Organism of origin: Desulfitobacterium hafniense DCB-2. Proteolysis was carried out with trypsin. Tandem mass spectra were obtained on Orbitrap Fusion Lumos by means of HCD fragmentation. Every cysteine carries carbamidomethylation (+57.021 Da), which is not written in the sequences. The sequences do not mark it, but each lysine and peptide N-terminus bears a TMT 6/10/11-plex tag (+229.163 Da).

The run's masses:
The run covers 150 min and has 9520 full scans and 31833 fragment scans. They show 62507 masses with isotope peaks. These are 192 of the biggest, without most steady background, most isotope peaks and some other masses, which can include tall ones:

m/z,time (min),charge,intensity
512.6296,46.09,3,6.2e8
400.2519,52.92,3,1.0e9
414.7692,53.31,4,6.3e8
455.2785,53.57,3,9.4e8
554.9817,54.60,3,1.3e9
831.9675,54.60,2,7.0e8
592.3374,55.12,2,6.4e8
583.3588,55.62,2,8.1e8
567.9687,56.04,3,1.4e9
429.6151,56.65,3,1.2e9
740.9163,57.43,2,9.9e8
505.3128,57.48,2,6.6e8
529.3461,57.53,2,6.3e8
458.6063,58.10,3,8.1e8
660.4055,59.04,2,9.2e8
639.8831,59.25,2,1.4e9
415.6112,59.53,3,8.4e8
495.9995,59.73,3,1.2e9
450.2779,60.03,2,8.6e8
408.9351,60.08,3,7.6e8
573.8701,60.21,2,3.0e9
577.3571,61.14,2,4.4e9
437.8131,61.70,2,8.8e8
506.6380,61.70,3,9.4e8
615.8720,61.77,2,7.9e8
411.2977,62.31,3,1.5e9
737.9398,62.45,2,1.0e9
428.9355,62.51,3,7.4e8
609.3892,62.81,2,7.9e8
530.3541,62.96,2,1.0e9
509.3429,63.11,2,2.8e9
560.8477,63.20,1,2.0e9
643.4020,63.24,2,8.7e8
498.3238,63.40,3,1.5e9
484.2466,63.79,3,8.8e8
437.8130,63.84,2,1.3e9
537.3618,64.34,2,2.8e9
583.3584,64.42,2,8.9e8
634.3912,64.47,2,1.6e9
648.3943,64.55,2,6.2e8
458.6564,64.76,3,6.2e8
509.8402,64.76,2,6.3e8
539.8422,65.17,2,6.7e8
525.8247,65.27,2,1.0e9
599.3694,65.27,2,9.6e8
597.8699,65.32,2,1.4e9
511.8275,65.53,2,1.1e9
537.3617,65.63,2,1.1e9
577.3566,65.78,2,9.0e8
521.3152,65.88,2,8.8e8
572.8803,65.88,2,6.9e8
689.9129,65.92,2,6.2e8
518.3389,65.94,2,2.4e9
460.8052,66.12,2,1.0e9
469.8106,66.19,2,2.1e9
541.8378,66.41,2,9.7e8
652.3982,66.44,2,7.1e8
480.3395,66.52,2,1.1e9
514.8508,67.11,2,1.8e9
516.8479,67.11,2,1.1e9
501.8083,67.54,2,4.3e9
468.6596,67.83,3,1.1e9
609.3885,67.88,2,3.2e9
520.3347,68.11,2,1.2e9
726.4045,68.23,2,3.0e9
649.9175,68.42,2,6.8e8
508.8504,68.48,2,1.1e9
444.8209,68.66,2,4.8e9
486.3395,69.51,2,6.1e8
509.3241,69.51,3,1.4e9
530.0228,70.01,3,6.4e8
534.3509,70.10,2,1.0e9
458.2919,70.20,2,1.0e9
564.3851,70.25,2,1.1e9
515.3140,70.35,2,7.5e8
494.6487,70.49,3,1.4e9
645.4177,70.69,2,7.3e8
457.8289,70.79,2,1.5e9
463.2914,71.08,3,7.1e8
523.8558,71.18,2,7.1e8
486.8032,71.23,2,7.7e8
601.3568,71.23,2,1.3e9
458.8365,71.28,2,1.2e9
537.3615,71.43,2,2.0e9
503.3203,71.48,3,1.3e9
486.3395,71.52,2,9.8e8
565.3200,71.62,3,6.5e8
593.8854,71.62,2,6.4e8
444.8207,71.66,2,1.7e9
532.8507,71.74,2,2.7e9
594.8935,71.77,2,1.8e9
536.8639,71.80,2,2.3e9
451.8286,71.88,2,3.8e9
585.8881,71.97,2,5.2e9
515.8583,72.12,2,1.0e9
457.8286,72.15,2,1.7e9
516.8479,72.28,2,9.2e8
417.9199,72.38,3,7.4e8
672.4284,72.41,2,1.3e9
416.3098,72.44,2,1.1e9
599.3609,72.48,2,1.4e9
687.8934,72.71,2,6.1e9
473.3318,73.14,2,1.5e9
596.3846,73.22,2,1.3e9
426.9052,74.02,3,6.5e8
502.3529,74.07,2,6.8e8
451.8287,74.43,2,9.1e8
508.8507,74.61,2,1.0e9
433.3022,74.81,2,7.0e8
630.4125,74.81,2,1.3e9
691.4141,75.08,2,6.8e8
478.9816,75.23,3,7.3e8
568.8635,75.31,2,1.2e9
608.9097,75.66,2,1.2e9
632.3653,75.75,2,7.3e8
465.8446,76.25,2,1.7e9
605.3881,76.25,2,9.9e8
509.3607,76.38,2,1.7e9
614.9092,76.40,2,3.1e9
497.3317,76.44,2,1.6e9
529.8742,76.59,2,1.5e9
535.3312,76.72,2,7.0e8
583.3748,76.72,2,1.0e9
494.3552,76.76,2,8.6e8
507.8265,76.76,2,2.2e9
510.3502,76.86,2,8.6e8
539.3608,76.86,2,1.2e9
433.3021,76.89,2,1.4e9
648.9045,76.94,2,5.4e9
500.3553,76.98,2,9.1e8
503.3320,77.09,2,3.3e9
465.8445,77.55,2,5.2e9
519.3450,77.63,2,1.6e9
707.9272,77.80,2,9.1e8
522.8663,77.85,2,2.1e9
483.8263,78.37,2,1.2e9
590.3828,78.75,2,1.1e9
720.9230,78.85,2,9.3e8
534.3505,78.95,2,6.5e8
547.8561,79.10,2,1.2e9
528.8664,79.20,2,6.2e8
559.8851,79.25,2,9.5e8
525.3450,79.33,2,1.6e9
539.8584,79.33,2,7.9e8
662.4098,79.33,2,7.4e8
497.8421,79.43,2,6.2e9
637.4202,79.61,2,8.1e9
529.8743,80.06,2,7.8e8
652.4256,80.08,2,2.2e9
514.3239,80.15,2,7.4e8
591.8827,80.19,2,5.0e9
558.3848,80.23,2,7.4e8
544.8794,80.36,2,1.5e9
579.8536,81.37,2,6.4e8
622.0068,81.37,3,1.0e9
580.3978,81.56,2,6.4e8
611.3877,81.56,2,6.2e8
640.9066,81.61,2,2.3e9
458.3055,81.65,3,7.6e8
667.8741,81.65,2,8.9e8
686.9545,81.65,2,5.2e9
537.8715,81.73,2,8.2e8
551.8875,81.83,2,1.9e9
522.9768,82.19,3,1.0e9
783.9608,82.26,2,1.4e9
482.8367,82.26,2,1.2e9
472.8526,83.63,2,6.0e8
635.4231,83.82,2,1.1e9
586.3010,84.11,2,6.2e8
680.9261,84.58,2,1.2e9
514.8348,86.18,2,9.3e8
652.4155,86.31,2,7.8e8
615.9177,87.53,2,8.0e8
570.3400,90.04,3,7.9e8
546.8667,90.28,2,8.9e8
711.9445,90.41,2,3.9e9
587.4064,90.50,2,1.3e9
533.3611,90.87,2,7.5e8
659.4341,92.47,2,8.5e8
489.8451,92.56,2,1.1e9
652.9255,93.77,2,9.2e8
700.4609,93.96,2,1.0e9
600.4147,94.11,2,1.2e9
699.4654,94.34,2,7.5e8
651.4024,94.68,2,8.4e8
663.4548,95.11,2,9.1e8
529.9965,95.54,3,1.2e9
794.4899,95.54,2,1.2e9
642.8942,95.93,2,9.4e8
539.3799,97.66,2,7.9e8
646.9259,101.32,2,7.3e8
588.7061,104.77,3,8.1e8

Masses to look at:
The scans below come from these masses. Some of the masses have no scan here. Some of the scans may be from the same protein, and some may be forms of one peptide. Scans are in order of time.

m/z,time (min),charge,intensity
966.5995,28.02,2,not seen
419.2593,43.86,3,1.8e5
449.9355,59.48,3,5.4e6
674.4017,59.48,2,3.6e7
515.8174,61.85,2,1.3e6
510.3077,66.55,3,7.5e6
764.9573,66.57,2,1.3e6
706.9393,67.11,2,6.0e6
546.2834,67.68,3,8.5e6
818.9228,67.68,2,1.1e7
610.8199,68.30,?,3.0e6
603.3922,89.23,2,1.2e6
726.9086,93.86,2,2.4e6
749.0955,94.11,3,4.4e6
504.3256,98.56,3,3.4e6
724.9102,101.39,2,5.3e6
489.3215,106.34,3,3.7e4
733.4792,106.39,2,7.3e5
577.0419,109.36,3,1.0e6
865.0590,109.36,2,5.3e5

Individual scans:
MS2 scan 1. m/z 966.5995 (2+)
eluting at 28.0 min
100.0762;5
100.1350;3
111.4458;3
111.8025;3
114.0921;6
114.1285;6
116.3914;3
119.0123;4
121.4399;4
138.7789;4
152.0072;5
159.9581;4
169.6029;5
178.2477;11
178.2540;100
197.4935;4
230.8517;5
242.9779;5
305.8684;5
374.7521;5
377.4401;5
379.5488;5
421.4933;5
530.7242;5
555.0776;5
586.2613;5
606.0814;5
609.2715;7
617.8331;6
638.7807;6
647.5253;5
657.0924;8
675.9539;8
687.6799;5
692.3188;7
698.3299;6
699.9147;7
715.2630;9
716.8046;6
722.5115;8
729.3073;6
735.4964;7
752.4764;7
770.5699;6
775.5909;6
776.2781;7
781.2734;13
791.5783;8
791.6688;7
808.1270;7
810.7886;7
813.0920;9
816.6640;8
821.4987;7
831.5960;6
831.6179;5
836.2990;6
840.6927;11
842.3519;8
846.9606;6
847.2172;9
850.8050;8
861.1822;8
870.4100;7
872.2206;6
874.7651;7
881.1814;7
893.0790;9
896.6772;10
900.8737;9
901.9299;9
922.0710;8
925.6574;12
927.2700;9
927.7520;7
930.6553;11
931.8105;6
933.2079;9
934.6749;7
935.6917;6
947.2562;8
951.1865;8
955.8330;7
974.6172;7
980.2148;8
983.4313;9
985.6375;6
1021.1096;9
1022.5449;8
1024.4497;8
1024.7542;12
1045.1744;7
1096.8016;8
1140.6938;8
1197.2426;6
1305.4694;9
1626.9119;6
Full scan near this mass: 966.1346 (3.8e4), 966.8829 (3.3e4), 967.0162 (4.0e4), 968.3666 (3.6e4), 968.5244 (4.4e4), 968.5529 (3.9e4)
Fragment ions: none
Shortlist: no peptide assigned

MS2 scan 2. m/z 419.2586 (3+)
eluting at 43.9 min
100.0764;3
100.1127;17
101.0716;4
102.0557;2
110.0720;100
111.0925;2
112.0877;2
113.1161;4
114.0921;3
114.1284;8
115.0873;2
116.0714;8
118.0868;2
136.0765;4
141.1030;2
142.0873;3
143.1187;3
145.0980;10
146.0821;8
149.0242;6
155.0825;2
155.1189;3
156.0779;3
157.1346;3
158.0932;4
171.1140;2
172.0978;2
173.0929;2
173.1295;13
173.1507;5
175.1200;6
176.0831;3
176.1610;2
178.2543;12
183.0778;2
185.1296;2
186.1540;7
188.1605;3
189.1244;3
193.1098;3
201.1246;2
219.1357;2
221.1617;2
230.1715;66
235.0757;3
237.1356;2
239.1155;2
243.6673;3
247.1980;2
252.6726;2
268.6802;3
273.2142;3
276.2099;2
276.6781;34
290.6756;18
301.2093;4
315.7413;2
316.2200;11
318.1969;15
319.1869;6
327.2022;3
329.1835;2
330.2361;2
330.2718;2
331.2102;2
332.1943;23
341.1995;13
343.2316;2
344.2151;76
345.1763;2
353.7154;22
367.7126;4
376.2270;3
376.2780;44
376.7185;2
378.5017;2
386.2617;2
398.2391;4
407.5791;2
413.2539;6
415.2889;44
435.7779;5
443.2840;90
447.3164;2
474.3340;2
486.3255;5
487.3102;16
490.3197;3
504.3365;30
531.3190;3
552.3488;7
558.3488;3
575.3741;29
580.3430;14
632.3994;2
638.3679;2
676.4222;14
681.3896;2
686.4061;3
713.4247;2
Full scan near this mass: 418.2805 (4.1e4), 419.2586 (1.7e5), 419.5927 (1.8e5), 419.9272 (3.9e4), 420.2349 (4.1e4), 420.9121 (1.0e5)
Fragment ions: 110.0720 immonium H, 443.2840 b(2), 344.2151 b(1), 230.1715 whole tag, 415.2889 a(2), 376.2780 y(1), 504.3365 y(2), 575.3741 y(3), 332.1943 b(4)-H2O++, 290.6756 b(3)++, 487.3102 y(2)-NH3, 580.3430 b(3), 676.4222 y(4), 341.1995 b(4)++, 316.2200 a(1), 145.0980 internal TA-CO, 552.3488 a(3), 413.2539 prec-H2O+++, 486.3255 y(2)-H2O, 367.7126 b(5)-H2O++, 398.2391 y(5)-H2O++, 101.0716 immonium Q, 558.3488 y(3)-NH3, 376.7185 b(5)++, 173.0929 internal TA, 681.3896 b(4), 239.1155 internal HT, 252.6726 y(2)++, 155.0825 internal TA-H2O, 237.1356 internal VH
Shortlist: {"NVHTAQK": "99%"}

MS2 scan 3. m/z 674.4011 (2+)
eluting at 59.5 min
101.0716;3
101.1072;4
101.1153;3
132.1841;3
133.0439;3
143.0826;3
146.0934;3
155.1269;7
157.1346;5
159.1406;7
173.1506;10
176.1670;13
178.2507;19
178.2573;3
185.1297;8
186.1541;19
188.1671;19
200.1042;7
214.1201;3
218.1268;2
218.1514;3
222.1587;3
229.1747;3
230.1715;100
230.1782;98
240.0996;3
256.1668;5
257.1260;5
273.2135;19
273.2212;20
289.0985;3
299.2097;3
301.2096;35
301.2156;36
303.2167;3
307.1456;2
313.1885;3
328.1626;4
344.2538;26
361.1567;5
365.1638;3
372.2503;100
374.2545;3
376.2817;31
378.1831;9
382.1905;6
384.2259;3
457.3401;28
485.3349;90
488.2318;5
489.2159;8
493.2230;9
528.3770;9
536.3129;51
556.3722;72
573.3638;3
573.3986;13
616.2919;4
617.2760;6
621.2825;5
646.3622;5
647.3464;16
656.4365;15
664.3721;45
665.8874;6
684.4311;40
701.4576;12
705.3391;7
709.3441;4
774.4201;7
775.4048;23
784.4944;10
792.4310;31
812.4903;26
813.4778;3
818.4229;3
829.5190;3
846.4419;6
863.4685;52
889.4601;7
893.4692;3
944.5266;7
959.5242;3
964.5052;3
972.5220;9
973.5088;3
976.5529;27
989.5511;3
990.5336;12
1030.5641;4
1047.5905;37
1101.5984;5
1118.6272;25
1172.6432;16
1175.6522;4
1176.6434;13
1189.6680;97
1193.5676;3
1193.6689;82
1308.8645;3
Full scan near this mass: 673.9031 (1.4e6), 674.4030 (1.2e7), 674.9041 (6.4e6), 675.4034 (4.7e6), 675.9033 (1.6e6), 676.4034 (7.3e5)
Fragment ions: 230.1715 whole tag, 372.2503 b(2), 485.3349 b(3), 556.3722 b(4), 863.4685 y(5), 536.3129 y(2), 664.3721 y(3), 684.4311 b(5), 1047.5905 y(7), 301.2096 b(1), 376.2817 y(1), 792.4310 y(4), 457.3401 a(3), 976.5529 y(6), 812.4903 b(6), 344.2538 a(2), 775.4048 y(4)-NH3, 273.2135 a(1), 647.3464 y(3)-NH3, 656.4365 a(5), 784.4944 a(6), 528.3770 a(4), 972.5220 b(7), 185.1297 internal AL, 200.1042 internal AQ, 944.5266 a(7), 774.4201 y(4)-H2O, 846.4419 y(5)-NH3, 665.8874 prec-NH3++, 646.3622 y(3)-H2O, 157.1346 internal AL-CO, 256.1668 internal ALA, 257.1260 internal QQ, 1030.5641 y(7)-NH3, 328.1626 internal AQQ, 101.0716 immonium Q, 289.0985 internal QC, 313.1885 internal LAQ, 133.0439 immonium C(cam), 959.5242 y(6)-NH3, 384.2259 internal ALAQ
Shortlist: {"AALAQQCK": "99%"}

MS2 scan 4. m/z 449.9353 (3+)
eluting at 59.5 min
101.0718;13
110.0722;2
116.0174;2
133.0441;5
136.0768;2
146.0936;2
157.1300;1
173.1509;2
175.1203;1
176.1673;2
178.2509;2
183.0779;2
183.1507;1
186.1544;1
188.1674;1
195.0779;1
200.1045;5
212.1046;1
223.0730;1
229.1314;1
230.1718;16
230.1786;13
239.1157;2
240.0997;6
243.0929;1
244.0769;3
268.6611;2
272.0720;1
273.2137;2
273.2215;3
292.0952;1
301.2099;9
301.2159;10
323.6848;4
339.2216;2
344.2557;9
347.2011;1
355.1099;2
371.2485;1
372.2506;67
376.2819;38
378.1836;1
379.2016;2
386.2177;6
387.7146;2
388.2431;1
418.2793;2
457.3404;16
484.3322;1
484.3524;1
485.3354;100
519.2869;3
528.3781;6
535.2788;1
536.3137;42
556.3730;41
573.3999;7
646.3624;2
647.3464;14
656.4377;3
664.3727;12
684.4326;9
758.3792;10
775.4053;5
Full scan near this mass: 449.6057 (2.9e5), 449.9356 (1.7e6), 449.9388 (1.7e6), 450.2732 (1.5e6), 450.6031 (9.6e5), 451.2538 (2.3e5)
The same neutral mass as scan 3, at another charge and at about the same time. Recurring here: scan 3's b(1), b(2), b(3), b(4), b(5), y(1), y(2) and y(3).
Fragment ions: 485.3354 b(3), 372.2506 b(2), 536.3137 y(2), 556.3730 b(4), 376.2819 y(1), 457.3404 a(3), 230.1718 whole tag, 647.3464 y(3)-NH3, 101.0718 immonium Q, 664.3727 y(3), 344.2557 a(2), 684.4326 b(5), 301.2099 b(1), 528.3781 a(4), 133.0441 immonium C(cam), 775.4053 y(4)-NH3, 200.1045 internal AQ, 519.2869 y(2)-NH3, 656.4377 a(5), 268.6611 y(2)++, 273.2137 a(1), 646.3624 y(3)-H2O
Shortlist: {"AALAQQCK": "99%"}

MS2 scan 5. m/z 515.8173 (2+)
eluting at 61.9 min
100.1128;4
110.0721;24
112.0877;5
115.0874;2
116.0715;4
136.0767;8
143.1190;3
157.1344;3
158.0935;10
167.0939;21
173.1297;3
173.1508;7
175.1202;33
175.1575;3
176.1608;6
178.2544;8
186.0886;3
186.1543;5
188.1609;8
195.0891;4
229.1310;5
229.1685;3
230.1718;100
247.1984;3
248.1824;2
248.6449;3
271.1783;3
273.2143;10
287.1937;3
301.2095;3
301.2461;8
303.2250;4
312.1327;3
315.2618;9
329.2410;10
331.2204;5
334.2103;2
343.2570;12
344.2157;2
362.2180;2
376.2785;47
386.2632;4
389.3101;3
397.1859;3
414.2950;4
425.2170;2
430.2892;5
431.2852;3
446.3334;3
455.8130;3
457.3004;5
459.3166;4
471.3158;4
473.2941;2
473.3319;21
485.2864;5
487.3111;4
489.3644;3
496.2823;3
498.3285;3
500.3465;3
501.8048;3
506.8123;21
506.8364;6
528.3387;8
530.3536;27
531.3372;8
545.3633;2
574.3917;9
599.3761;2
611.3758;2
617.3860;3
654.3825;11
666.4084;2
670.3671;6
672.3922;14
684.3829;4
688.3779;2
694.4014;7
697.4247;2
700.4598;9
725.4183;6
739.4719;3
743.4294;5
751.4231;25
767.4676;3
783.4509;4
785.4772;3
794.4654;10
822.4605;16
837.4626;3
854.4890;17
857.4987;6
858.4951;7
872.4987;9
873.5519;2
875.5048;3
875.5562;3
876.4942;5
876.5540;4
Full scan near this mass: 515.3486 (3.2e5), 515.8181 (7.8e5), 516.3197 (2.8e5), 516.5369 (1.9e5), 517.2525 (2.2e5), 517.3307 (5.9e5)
Fragment ions: 230.1718 whole tag, 175.1202 y(1), 506.8123 prec-H2O++, 672.3922 b(5), 343.2570 b(1), 654.3825 b(5)-H2O, 158.0935 y(1)-NH3, 315.2618 a(1), 670.3671 y(7)-H2O, 112.0877 immonium R-NH3, 229.1310 y(2)-NH3, 471.3158 b(3), 785.4772 b(6), 767.4676 b(6)-H2O, 688.3779 y(7)
Shortlist: {"IGASNLAR": "60%", "anything else": "40%"}

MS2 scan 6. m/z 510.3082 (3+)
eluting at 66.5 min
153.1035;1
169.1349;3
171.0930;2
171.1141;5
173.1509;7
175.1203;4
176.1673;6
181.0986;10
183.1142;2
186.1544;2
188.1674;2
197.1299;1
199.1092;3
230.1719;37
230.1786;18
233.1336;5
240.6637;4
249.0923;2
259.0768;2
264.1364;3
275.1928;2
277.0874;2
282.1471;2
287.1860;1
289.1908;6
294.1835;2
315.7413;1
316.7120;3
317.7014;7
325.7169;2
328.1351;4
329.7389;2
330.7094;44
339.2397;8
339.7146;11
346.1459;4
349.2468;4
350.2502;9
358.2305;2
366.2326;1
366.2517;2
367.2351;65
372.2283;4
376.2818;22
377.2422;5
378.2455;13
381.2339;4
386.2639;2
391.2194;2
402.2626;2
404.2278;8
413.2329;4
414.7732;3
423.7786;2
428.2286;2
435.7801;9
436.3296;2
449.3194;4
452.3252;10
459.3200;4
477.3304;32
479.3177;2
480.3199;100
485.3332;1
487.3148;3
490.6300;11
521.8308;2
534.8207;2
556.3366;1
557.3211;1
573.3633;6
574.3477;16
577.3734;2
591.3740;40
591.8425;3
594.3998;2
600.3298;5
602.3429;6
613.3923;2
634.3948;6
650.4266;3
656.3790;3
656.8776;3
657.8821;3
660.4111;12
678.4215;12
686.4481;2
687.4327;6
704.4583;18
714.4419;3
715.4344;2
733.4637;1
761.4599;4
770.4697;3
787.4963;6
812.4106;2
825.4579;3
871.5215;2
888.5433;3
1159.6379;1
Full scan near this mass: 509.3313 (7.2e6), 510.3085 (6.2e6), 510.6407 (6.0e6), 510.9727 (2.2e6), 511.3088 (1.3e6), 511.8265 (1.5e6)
Fragment ions: 480.3199 b(2), 367.2351 b(1), 330.7094 b(4)-H2O++, 591.3740 y(3), 230.1719 whole tag, 477.3304 y(2), 376.2818 y(1), 704.4583 y(4), 574.3477 y(3)-NH3, 660.4111 b(4)-H2O, 678.4215 b(4), 339.7146 b(4)++, 181.0986 internal PT-H2O, 452.3252 a(2), 339.2397 a(1), 404.2278 b(5)-H2O++, 687.4327 y(4)-NH3, 573.3633 y(3)-H2O, 787.4963 y(5)-CH4SO, 289.1908 b(3)++, 171.1141 internal PT-CO, 413.2329 b(5)++, 761.4599 b(5)-CH4SO, 328.1351 internal PTM(ox)-H2O, 346.1459 internal PTM(ox), 240.6637 b(2)++, 459.3200 y(2)-H2O, 888.5433 y(6)-CH4SO, 825.4579 b(5), 650.4266 a(4), 199.1092 internal PT, 577.3734 b(3), 686.4481 y(4)-H2O, 249.0923 internal TM(ox), 287.1860 y(3)-H2O++
Shortlist: {"HLPTM(ox)LNTK": "99%"}

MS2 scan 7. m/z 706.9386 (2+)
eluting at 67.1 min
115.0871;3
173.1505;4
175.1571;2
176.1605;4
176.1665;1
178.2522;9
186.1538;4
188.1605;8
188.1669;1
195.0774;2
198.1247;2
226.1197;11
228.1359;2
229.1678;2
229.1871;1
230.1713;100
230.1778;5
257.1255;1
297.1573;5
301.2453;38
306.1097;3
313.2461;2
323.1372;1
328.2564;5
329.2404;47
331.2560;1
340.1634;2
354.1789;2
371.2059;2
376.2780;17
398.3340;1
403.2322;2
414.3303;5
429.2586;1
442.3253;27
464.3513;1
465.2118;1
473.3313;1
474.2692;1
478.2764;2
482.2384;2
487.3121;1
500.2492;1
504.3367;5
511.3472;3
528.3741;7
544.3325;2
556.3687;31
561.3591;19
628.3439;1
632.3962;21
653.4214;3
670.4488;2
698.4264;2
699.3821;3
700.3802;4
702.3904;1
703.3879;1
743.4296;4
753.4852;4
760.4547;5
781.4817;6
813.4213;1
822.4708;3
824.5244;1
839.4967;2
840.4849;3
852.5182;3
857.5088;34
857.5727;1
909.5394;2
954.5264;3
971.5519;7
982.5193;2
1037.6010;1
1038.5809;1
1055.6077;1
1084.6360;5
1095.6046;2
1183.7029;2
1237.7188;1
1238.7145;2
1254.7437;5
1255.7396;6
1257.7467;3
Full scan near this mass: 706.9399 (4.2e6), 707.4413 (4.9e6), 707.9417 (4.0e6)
Fragment ions: 230.1713 whole tag, 329.2404 b(1), 301.2453 a(1), 857.5088 y(6), 556.3687 b(3), 442.3253 b(2), 632.3962 y(4), 561.3591 y(3), 376.2780 y(1), 226.1197 internal PQ, 971.5519 y(7), 528.3741 a(3), 781.4817 b(5), 414.3303 a(2), 504.3367 y(2), 1084.6360 y(8), 297.1573 internal PQA, 760.4547 y(5), 753.4852 a(5), 743.4296 y(5)-NH3, 852.5182 b(6), 840.4849 y(6)-NH3, 954.5264 y(7)-NH3, 653.4214 b(4), 698.4264 prec-NH3++, 354.1789 internal PQAG, 340.1634 internal NPQ, 909.5394 b(7), 482.2384 internal PQAGQ, 198.1247 internal PQ-CO, 544.3325 y(3)-NH3, 228.1359 internal LN, 257.1255 internal QAG, 487.3121 y(2)-NH3, 429.2586 y(6)++, 1037.6010 b(8), 824.5244 a(6)
Shortlist: {"VLNPQAGQK": "99%"}

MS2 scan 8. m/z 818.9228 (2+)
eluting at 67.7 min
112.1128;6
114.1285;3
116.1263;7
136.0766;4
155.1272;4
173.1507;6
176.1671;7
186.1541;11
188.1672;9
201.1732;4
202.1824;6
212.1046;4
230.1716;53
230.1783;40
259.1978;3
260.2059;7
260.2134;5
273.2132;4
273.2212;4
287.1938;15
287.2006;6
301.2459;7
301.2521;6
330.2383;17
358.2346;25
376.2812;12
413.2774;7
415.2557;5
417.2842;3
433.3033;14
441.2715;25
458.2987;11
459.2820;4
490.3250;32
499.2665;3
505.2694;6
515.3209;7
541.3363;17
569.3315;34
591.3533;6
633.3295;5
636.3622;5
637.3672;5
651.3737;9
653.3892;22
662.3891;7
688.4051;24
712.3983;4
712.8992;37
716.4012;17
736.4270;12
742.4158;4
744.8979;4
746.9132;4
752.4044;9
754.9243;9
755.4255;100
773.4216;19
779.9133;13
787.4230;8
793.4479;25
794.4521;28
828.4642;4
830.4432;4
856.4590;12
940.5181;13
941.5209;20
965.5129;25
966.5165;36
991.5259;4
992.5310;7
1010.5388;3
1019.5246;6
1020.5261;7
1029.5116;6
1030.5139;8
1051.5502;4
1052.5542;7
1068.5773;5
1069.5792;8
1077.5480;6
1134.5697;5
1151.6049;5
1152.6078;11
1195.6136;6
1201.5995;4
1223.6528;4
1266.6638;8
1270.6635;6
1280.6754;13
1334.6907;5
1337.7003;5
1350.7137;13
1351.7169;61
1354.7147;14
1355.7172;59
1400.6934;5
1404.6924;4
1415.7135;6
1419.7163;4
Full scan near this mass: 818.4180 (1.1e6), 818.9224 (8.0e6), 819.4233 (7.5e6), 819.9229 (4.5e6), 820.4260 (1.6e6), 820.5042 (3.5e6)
Fragment ions: 230.1716 whole tag, 569.3315 b(4)-CH4SO, 490.3250 y(3), 358.2346 b(2), 441.2715 b(3)-CH4SO, 793.4479 y(6)-CH4SO, 653.3892 y(4), 773.4216 b(6)-CH4SO, 716.4012 b(5)-CH4SO, 330.2383 a(2), 287.1938 b(1), 433.3033 y(2), 940.5181 y(7)-CH4SO, 376.2812 y(1), 736.4270 y(5)-CH4SO, 505.2694 b(3), 633.3295 b(4), 1068.5773 y(8)-CH4SO, 636.3622 y(4)-NH3, 136.0766 immonium Y, 259.1978 a(1)
Shortlist: {"GAM(ox)QFGM(ox)YGGK": "90%"}

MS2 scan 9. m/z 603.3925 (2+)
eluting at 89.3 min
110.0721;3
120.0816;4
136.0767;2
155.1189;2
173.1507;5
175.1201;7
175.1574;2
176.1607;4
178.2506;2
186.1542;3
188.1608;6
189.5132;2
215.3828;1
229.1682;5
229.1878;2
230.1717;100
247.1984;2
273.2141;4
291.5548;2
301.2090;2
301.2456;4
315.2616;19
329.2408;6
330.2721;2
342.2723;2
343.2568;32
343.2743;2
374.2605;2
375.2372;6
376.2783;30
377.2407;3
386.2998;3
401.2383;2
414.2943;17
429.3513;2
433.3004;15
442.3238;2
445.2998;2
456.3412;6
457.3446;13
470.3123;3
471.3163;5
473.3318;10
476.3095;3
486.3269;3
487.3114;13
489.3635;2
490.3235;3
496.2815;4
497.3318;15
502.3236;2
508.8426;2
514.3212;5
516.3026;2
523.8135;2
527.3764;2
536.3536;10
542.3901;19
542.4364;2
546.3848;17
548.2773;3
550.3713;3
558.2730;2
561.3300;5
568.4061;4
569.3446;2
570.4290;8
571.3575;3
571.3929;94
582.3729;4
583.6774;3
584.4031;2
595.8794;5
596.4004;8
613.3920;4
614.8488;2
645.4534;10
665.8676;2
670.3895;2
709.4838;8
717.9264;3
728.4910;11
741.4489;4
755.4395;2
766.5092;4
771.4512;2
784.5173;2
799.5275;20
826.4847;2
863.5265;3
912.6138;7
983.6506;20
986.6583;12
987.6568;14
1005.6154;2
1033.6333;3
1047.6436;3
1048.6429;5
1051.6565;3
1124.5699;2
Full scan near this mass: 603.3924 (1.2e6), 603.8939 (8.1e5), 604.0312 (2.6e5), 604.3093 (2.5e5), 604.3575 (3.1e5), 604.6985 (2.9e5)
Fragment ions: 230.1717 whole tag, 571.3929 prec-CH4SO++, 343.2568 b(1), 376.2783 y(1), 799.5275 y(6)-CH4SO, 315.2616 a(1), 546.3848 y(3), 414.2943 b(2), 433.3004 y(2), 497.3318 b(3)-CH4SO, 728.4910 y(5)-CH4SO, 645.4534 y(4), 596.4004 b(4)-CH4SO, 709.4838 b(5)-CH4SO, 561.3300 b(3), 766.5092 b(6)-CH4SO, 386.2998 a(2), 863.5265 y(6)
Shortlist: {"LAM(ox)VLGK": "80%", "anything else": "20%"}

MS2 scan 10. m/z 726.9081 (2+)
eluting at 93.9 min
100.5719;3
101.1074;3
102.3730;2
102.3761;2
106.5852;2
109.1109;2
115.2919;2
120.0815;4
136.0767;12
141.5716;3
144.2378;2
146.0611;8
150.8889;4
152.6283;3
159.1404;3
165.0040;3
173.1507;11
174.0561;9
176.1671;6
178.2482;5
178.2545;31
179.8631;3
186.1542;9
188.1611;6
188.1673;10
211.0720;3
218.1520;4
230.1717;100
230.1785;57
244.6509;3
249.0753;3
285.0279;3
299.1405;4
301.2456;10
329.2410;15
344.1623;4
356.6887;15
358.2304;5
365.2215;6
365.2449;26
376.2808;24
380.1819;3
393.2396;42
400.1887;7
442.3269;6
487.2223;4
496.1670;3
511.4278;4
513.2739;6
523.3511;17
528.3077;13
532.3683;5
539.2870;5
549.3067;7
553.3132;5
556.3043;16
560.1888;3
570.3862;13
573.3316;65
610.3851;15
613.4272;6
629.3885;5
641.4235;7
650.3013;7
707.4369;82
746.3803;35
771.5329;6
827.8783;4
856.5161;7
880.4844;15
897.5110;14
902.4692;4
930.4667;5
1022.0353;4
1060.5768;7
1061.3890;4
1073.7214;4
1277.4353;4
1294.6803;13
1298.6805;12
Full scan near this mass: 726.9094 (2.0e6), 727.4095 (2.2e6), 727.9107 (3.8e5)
Fragment ions: 230.1717 whole tag, 707.4369 y(4), 393.2396 b(1), 746.3803 b(3), 365.2449 a(1), 376.2808 y(1), 523.3511 y(2), 556.3043 b(2), 610.3851 y(3), 880.4844 y(5)-NH3, 897.5110 y(5), 528.3077 a(2), 136.0767 immonium Y, 1060.5768 y(6), 930.4667 b(5), 120.0815 immonium F, 902.4692 a(5)
Shortlist: {"YYW(kyn)PSFK": "90%"}

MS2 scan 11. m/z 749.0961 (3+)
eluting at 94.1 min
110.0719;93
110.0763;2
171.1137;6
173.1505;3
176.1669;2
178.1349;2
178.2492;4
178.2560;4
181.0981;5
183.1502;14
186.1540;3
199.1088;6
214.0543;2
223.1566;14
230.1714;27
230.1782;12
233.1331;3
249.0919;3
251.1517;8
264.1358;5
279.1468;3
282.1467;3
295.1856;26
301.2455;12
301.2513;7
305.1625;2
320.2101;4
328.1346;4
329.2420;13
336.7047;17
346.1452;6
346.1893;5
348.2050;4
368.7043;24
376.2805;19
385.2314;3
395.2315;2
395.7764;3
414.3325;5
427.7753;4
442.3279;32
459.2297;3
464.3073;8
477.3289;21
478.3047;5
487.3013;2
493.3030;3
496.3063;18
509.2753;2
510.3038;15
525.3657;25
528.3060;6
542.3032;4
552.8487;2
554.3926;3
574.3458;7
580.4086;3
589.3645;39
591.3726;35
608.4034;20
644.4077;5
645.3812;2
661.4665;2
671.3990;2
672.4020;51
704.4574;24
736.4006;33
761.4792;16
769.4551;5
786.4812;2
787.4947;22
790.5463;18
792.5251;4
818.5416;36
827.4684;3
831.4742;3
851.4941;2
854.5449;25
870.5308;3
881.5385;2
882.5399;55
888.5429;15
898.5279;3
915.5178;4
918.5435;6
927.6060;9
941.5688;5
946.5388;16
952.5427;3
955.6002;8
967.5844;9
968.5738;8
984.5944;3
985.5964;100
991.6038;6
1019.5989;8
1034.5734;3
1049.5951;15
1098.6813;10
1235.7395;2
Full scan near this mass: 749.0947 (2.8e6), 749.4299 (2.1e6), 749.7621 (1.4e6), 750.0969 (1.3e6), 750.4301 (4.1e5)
Relative to scan 6, this peptide measures about 716.36 Da heavier. The peaks in common include that scan's y(1), y(2), y(3) and y(4).
Fragment ions: 985.5964 y(7)-CH4SO, 110.0719 immonium H, 591.3726 y(3), 736.4006 b(4), 442.3279 b(2), 230.1714 whole tag, 704.4574 y(4), 787.4947 y(5)-CH4SO, 477.3289 y(2), 376.2805 y(1), 946.5388 b(6), 1049.5951 y(7), 888.5429 y(6)-CH4SO, 329.2420 b(1), 301.2455 a(1), 1098.6813 y(8)-CH4SO, 574.3458 y(3)-NH3, 346.1452 internal PTM(ox), 918.5435 a(6), 414.3325 a(2), 542.3032 b(7)++, 328.1346 internal PTM(ox)-H2O, 348.2050 internal PLH, 952.5427 y(6), 459.2297 internal LPTM(ox), 851.4941 y(5), 1235.7395 y(9)-CH4SO
Shortlist: {"VLMM(diox)PLHLPTM(ox)LNTK": "60%", "VLM(diox)MPLHLPTM(ox)LNTK": "30%"}
Same sequence; the site is what is uncertain.

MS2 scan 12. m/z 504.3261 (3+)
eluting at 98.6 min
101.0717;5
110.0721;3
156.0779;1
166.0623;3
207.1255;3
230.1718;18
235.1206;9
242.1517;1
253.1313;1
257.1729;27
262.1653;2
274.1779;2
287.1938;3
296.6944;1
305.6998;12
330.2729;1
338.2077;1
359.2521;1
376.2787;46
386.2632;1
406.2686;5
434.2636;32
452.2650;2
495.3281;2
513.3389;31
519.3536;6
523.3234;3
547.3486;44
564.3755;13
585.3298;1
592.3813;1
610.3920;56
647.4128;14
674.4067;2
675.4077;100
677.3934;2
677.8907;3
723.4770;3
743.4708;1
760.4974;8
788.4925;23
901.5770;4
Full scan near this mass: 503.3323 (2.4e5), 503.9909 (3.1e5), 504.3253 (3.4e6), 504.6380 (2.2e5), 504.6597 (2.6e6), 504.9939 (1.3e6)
Fragment ions: 675.4077 b(4), 610.3920 y(3), 376.2787 y(1), 547.3486 b(3), 434.2636 b(2), 513.3389 y(2), 257.1729 y(2)++, 788.4925 b(5), 230.1718 whole tag, 647.4128 a(4), 305.6998 y(3)++, 235.1206 internal PH, 760.4974 a(5), 519.3536 a(3), 406.2686 a(2), 101.0717 immonium Q, 901.5770 b(6), 287.1938 b(1), 110.0721 immonium H, 207.1255 internal PH-CO, 723.4770 y(4), 495.3281 y(2)-H2O, 242.1517 internal LQ, 592.3813 y(3)-H2O, 359.2521 y(1)-NH3
Shortlist: {"GFLQILPHK": "99%"}

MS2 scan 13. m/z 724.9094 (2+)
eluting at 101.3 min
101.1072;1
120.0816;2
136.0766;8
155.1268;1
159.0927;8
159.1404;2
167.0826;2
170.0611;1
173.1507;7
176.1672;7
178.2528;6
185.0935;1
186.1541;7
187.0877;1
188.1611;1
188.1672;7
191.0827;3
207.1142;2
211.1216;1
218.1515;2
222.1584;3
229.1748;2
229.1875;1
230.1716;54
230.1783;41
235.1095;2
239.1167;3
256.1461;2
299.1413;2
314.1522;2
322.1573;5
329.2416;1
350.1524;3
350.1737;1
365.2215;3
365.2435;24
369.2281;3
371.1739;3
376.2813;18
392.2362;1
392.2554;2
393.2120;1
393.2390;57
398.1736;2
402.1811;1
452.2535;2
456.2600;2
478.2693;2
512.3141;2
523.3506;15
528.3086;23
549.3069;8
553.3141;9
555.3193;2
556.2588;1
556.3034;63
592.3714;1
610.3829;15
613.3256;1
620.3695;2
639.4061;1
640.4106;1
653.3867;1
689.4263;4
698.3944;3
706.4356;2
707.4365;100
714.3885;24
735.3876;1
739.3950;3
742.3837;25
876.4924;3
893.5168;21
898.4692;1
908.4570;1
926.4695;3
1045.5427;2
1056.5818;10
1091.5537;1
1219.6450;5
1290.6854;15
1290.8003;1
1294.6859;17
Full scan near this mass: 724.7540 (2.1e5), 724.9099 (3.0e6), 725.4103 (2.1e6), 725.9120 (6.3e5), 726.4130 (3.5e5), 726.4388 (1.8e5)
Against scan 10, the neutral mass is about 4.00 Da lighter. Shared peaks include that scan's b(1), b(2), y(1), y(2), y(3) and y(4). Shifted by that mass: scan 10's b(3) to 742.3837, b(5) to 926.4695, y(5) to 893.5168, y(6) to 1056.5818.
Fragment ions: 707.4365 y(4), 556.3034 b(2), 393.2390 b(1), 230.1716 whole tag, 742.3837 b(3), 714.3885 a(3), 365.2435 a(1), 528.3086 a(2), 893.5168 y(5), 376.2813 y(1), 523.3506 y(2), 610.3829 y(3), 1056.5818 y(6), 159.0927 immonium W, 136.0766 immonium Y, 322.1573 internal YW-CO, 689.4263 y(4)-H2O, 926.4695 b(5), 350.1524 internal YW, 371.1739 internal WPS, 876.4924 y(5)-NH3, 235.1095 internal SF, 120.0816 immonium F, 207.1142 internal SF-CO, 167.0826 internal PS-H2O, 185.0935 internal PS, 908.4570 b(5)-H2O, 592.3714 y(3)-H2O
Shortlist: {"YYWPSFK": "99%"}

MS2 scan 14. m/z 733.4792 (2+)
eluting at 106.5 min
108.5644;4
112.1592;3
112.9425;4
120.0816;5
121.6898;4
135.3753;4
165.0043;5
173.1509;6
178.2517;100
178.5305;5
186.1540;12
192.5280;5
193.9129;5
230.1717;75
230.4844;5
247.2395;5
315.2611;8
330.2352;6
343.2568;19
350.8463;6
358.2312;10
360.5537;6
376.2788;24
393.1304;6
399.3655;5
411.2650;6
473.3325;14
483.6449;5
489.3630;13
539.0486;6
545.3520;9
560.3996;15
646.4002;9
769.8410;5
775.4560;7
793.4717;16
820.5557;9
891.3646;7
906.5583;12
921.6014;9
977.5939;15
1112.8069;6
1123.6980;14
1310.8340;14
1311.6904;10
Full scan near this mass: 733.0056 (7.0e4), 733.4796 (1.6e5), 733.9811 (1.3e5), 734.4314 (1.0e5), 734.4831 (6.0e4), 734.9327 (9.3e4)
Fragment ions: 230.1717 whole tag, 376.2788 y(1), 343.2568 b(1), 793.4717 b(5), 560.3996 y(3), 977.5939 b(7), 1123.6980 y(8), 489.3630 y(2), 906.5583 b(6), 545.3520 b(3), 921.6014 y(6), 646.4002 b(4), 820.5557 y(5), 315.2611 a(1), 775.4560 b(5)-H2O, 120.0816 immonium F
Shortlist: {"ITTTFIALK": "99%"}

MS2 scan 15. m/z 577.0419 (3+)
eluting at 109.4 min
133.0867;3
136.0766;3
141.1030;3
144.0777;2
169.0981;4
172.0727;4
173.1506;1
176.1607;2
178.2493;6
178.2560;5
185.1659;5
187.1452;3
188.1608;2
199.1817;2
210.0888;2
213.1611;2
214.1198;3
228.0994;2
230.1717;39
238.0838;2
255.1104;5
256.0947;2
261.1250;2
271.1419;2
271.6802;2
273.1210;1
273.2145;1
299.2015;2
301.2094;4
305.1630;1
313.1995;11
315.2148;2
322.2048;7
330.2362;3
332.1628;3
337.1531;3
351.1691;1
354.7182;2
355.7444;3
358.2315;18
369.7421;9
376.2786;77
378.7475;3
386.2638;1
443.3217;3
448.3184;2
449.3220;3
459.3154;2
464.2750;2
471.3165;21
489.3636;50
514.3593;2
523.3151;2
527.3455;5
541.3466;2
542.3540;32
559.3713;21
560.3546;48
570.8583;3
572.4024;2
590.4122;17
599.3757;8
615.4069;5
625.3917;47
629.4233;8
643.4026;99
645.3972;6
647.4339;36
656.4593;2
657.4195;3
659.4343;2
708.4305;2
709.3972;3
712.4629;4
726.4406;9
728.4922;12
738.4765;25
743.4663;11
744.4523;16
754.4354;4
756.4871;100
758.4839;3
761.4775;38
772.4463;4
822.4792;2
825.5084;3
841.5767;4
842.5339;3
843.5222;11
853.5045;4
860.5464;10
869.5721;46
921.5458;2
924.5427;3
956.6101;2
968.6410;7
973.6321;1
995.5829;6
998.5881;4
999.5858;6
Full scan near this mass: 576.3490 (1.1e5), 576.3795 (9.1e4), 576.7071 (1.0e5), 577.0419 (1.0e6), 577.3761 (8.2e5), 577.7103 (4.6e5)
Fragment ions: 756.4871 b(5), 643.4026 b(4), 376.2786 y(1), 489.3636 y(2), 625.3917 b(4)-H2O, 869.5721 b(6), 230.1717 whole tag, 761.4775 y(5), 647.4339 y(4), 542.3540 b(3), 738.4765 b(5)-H2O, 471.3165 b(2), 358.2315 b(1), 590.4122 y(3), 744.4523 y(5)-NH3, 728.4922 a(5), 743.4663 y(5)-H2O, 843.5222 y(6)-NH3, 860.5464 y(6), 629.4233 y(4)-H2O, 968.6410 b(7), 185.1659 internal LV-CO, 615.4069 a(4), 255.1104 internal NGT-H2O, 841.5767 a(6), 172.0727 internal NG, 330.2362 a(1), 214.1198 internal VN, 842.5339 y(6)-H2O, 443.3217 a(2), 213.1611 internal LV, 572.4024 y(3)-H2O, 315.2148 y(4)-H2O++, 956.6101 y(7)-NH3, 514.3593 a(3), 271.1419 internal VNG, 144.0777 internal NG-CO, 273.1210 internal NGT, 973.6321 y(7)
Shortlist: {"QLATLLVNGTLK": "99%"}

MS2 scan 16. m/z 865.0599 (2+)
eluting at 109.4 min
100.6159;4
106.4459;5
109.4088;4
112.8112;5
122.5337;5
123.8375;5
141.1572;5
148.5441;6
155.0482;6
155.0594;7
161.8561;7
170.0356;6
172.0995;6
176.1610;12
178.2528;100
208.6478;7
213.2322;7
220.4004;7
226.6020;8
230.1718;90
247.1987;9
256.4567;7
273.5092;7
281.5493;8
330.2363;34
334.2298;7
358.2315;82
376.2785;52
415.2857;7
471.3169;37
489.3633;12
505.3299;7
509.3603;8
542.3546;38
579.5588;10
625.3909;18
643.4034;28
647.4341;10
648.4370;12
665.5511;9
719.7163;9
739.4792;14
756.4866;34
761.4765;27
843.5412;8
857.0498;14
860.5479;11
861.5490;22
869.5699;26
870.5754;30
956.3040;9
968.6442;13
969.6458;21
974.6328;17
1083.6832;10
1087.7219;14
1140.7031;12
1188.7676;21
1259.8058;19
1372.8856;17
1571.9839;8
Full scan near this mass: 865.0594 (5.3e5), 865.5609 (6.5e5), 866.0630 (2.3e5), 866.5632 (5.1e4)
Same neutral mass as scan 15, in a different charge state and at about the same time. Shared peaks include scan 15's b(5), b(6), b(7), y(1), y(2), y(4), y(5) and y(6).
Fragment ions: 230.1718 whole tag, 358.2315 b(1), 376.2785 y(1), 542.3546 b(3), 471.3169 b(2), 330.2363 a(1), 756.4866 b(5), 643.4034 b(4), 761.4765 y(5), 869.5699 b(6), 625.3909 b(4)-H2O, 968.6442 b(7), 489.3633 y(2), 860.5479 y(6), 647.4341 y(4)
Shortlist: {"QLATLLVNGTLK": "99%"}

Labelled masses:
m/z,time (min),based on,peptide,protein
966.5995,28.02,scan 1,unlabelled,-
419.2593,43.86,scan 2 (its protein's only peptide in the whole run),NVHTAQK,Methyl-accepting chemotaxis sensory transducer (B8G0E6) (rests on one peptide)
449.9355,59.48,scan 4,AALAQQCK,Uroporphyrinogen decarboxylase (URO-D) domain-containing protein (B8FVZ9)
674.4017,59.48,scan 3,AALAQQCK,Uroporphyrinogen decarboxylase (URO-D) domain-containing protein (B8FVZ9)
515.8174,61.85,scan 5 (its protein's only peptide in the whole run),IGASNLAR (uncertain),"Putative anaerobic dehydrogenase (Q24NK0), if the peptide is right (rests on one peptide)"
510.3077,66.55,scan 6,HLPTM(ox)LNTK,Uroporphyrinogen decarboxylase (URO-D) domain-containing protein (B8FVZ9)
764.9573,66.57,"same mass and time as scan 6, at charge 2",HLPTM(ox)LNTK,Uroporphyrinogen decarboxylase (URO-D) domain-containing protein (B8FVZ9)
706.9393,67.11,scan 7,VLNPQAGQK,16S rRNA (cytosine(967)-C(5))-methyltransferase (B8FS79)
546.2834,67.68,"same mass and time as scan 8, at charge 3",GAM(ox)QFGM(ox)YGGK,Uroporphyrinogen decarboxylase (URO-D) domain-containing protein (B8FVZ9)
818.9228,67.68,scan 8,GAM(ox)QFGM(ox)YGGK,Uroporphyrinogen decarboxylase (URO-D) domain-containing protein (B8FVZ9)
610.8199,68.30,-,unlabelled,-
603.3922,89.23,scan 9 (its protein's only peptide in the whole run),LAM(ox)VLGK (uncertain),"Polynucleotide adenylyltransferase region (B8FTI8), if the peptide is right (rests on one peptide)"
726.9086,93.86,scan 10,YYW(kyn)PSFK,Uroporphyrinogen decarboxylase (URO-D) domain-containing protein (B8FVZ9)
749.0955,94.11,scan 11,VLMM(diox)PLHLPTM(ox)LNTK (site uncertain),Uroporphyrinogen decarboxylase (URO-D) domain-containing protein (B8FVZ9)
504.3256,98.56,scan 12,GFLQILPHK,16S rRNA (cytosine(967)-C(5))-methyltransferase (B8FS79)
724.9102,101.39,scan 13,YYWPSFK,Uroporphyrinogen decarboxylase (URO-D) domain-containing protein (B8FVZ9)
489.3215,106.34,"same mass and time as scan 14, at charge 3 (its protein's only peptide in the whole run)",ITTTFIALK,Peptide-binding protein (B8G0Q3) (rests on one peptide)
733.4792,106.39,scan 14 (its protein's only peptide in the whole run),ITTTFIALK,Peptide-binding protein (B8G0Q3) (rests on one peptide)
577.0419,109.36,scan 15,QLATLLVNGTLK,16S rRNA (cytosine(967)-C(5))-methyltransferase (B8FS79)
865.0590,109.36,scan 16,QLATLLVNGTLK,16S rRNA (cytosine(967)-C(5))-methyltransferase (B8FS79)

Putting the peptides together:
- Scans 3, 4, 6, 8, 10, 11 and 13: 5 peptides of Uroporphyrinogen decarboxylase (URO-D) domain-containing protein (Dhaf_0721, B8FVZ9). These scans cover residues 151-161, 167-174, 241-255 and 260-266 of its 391 residues.
- Scans 7, 12, 15 and 16: 3 peptides of 16S rRNA (cytosine(967)-C(5))-methyltransferase (Dhaf_3851, B8FS79). These scans cover residues 42-53, 248-256 and 429-437 of its 453 residues.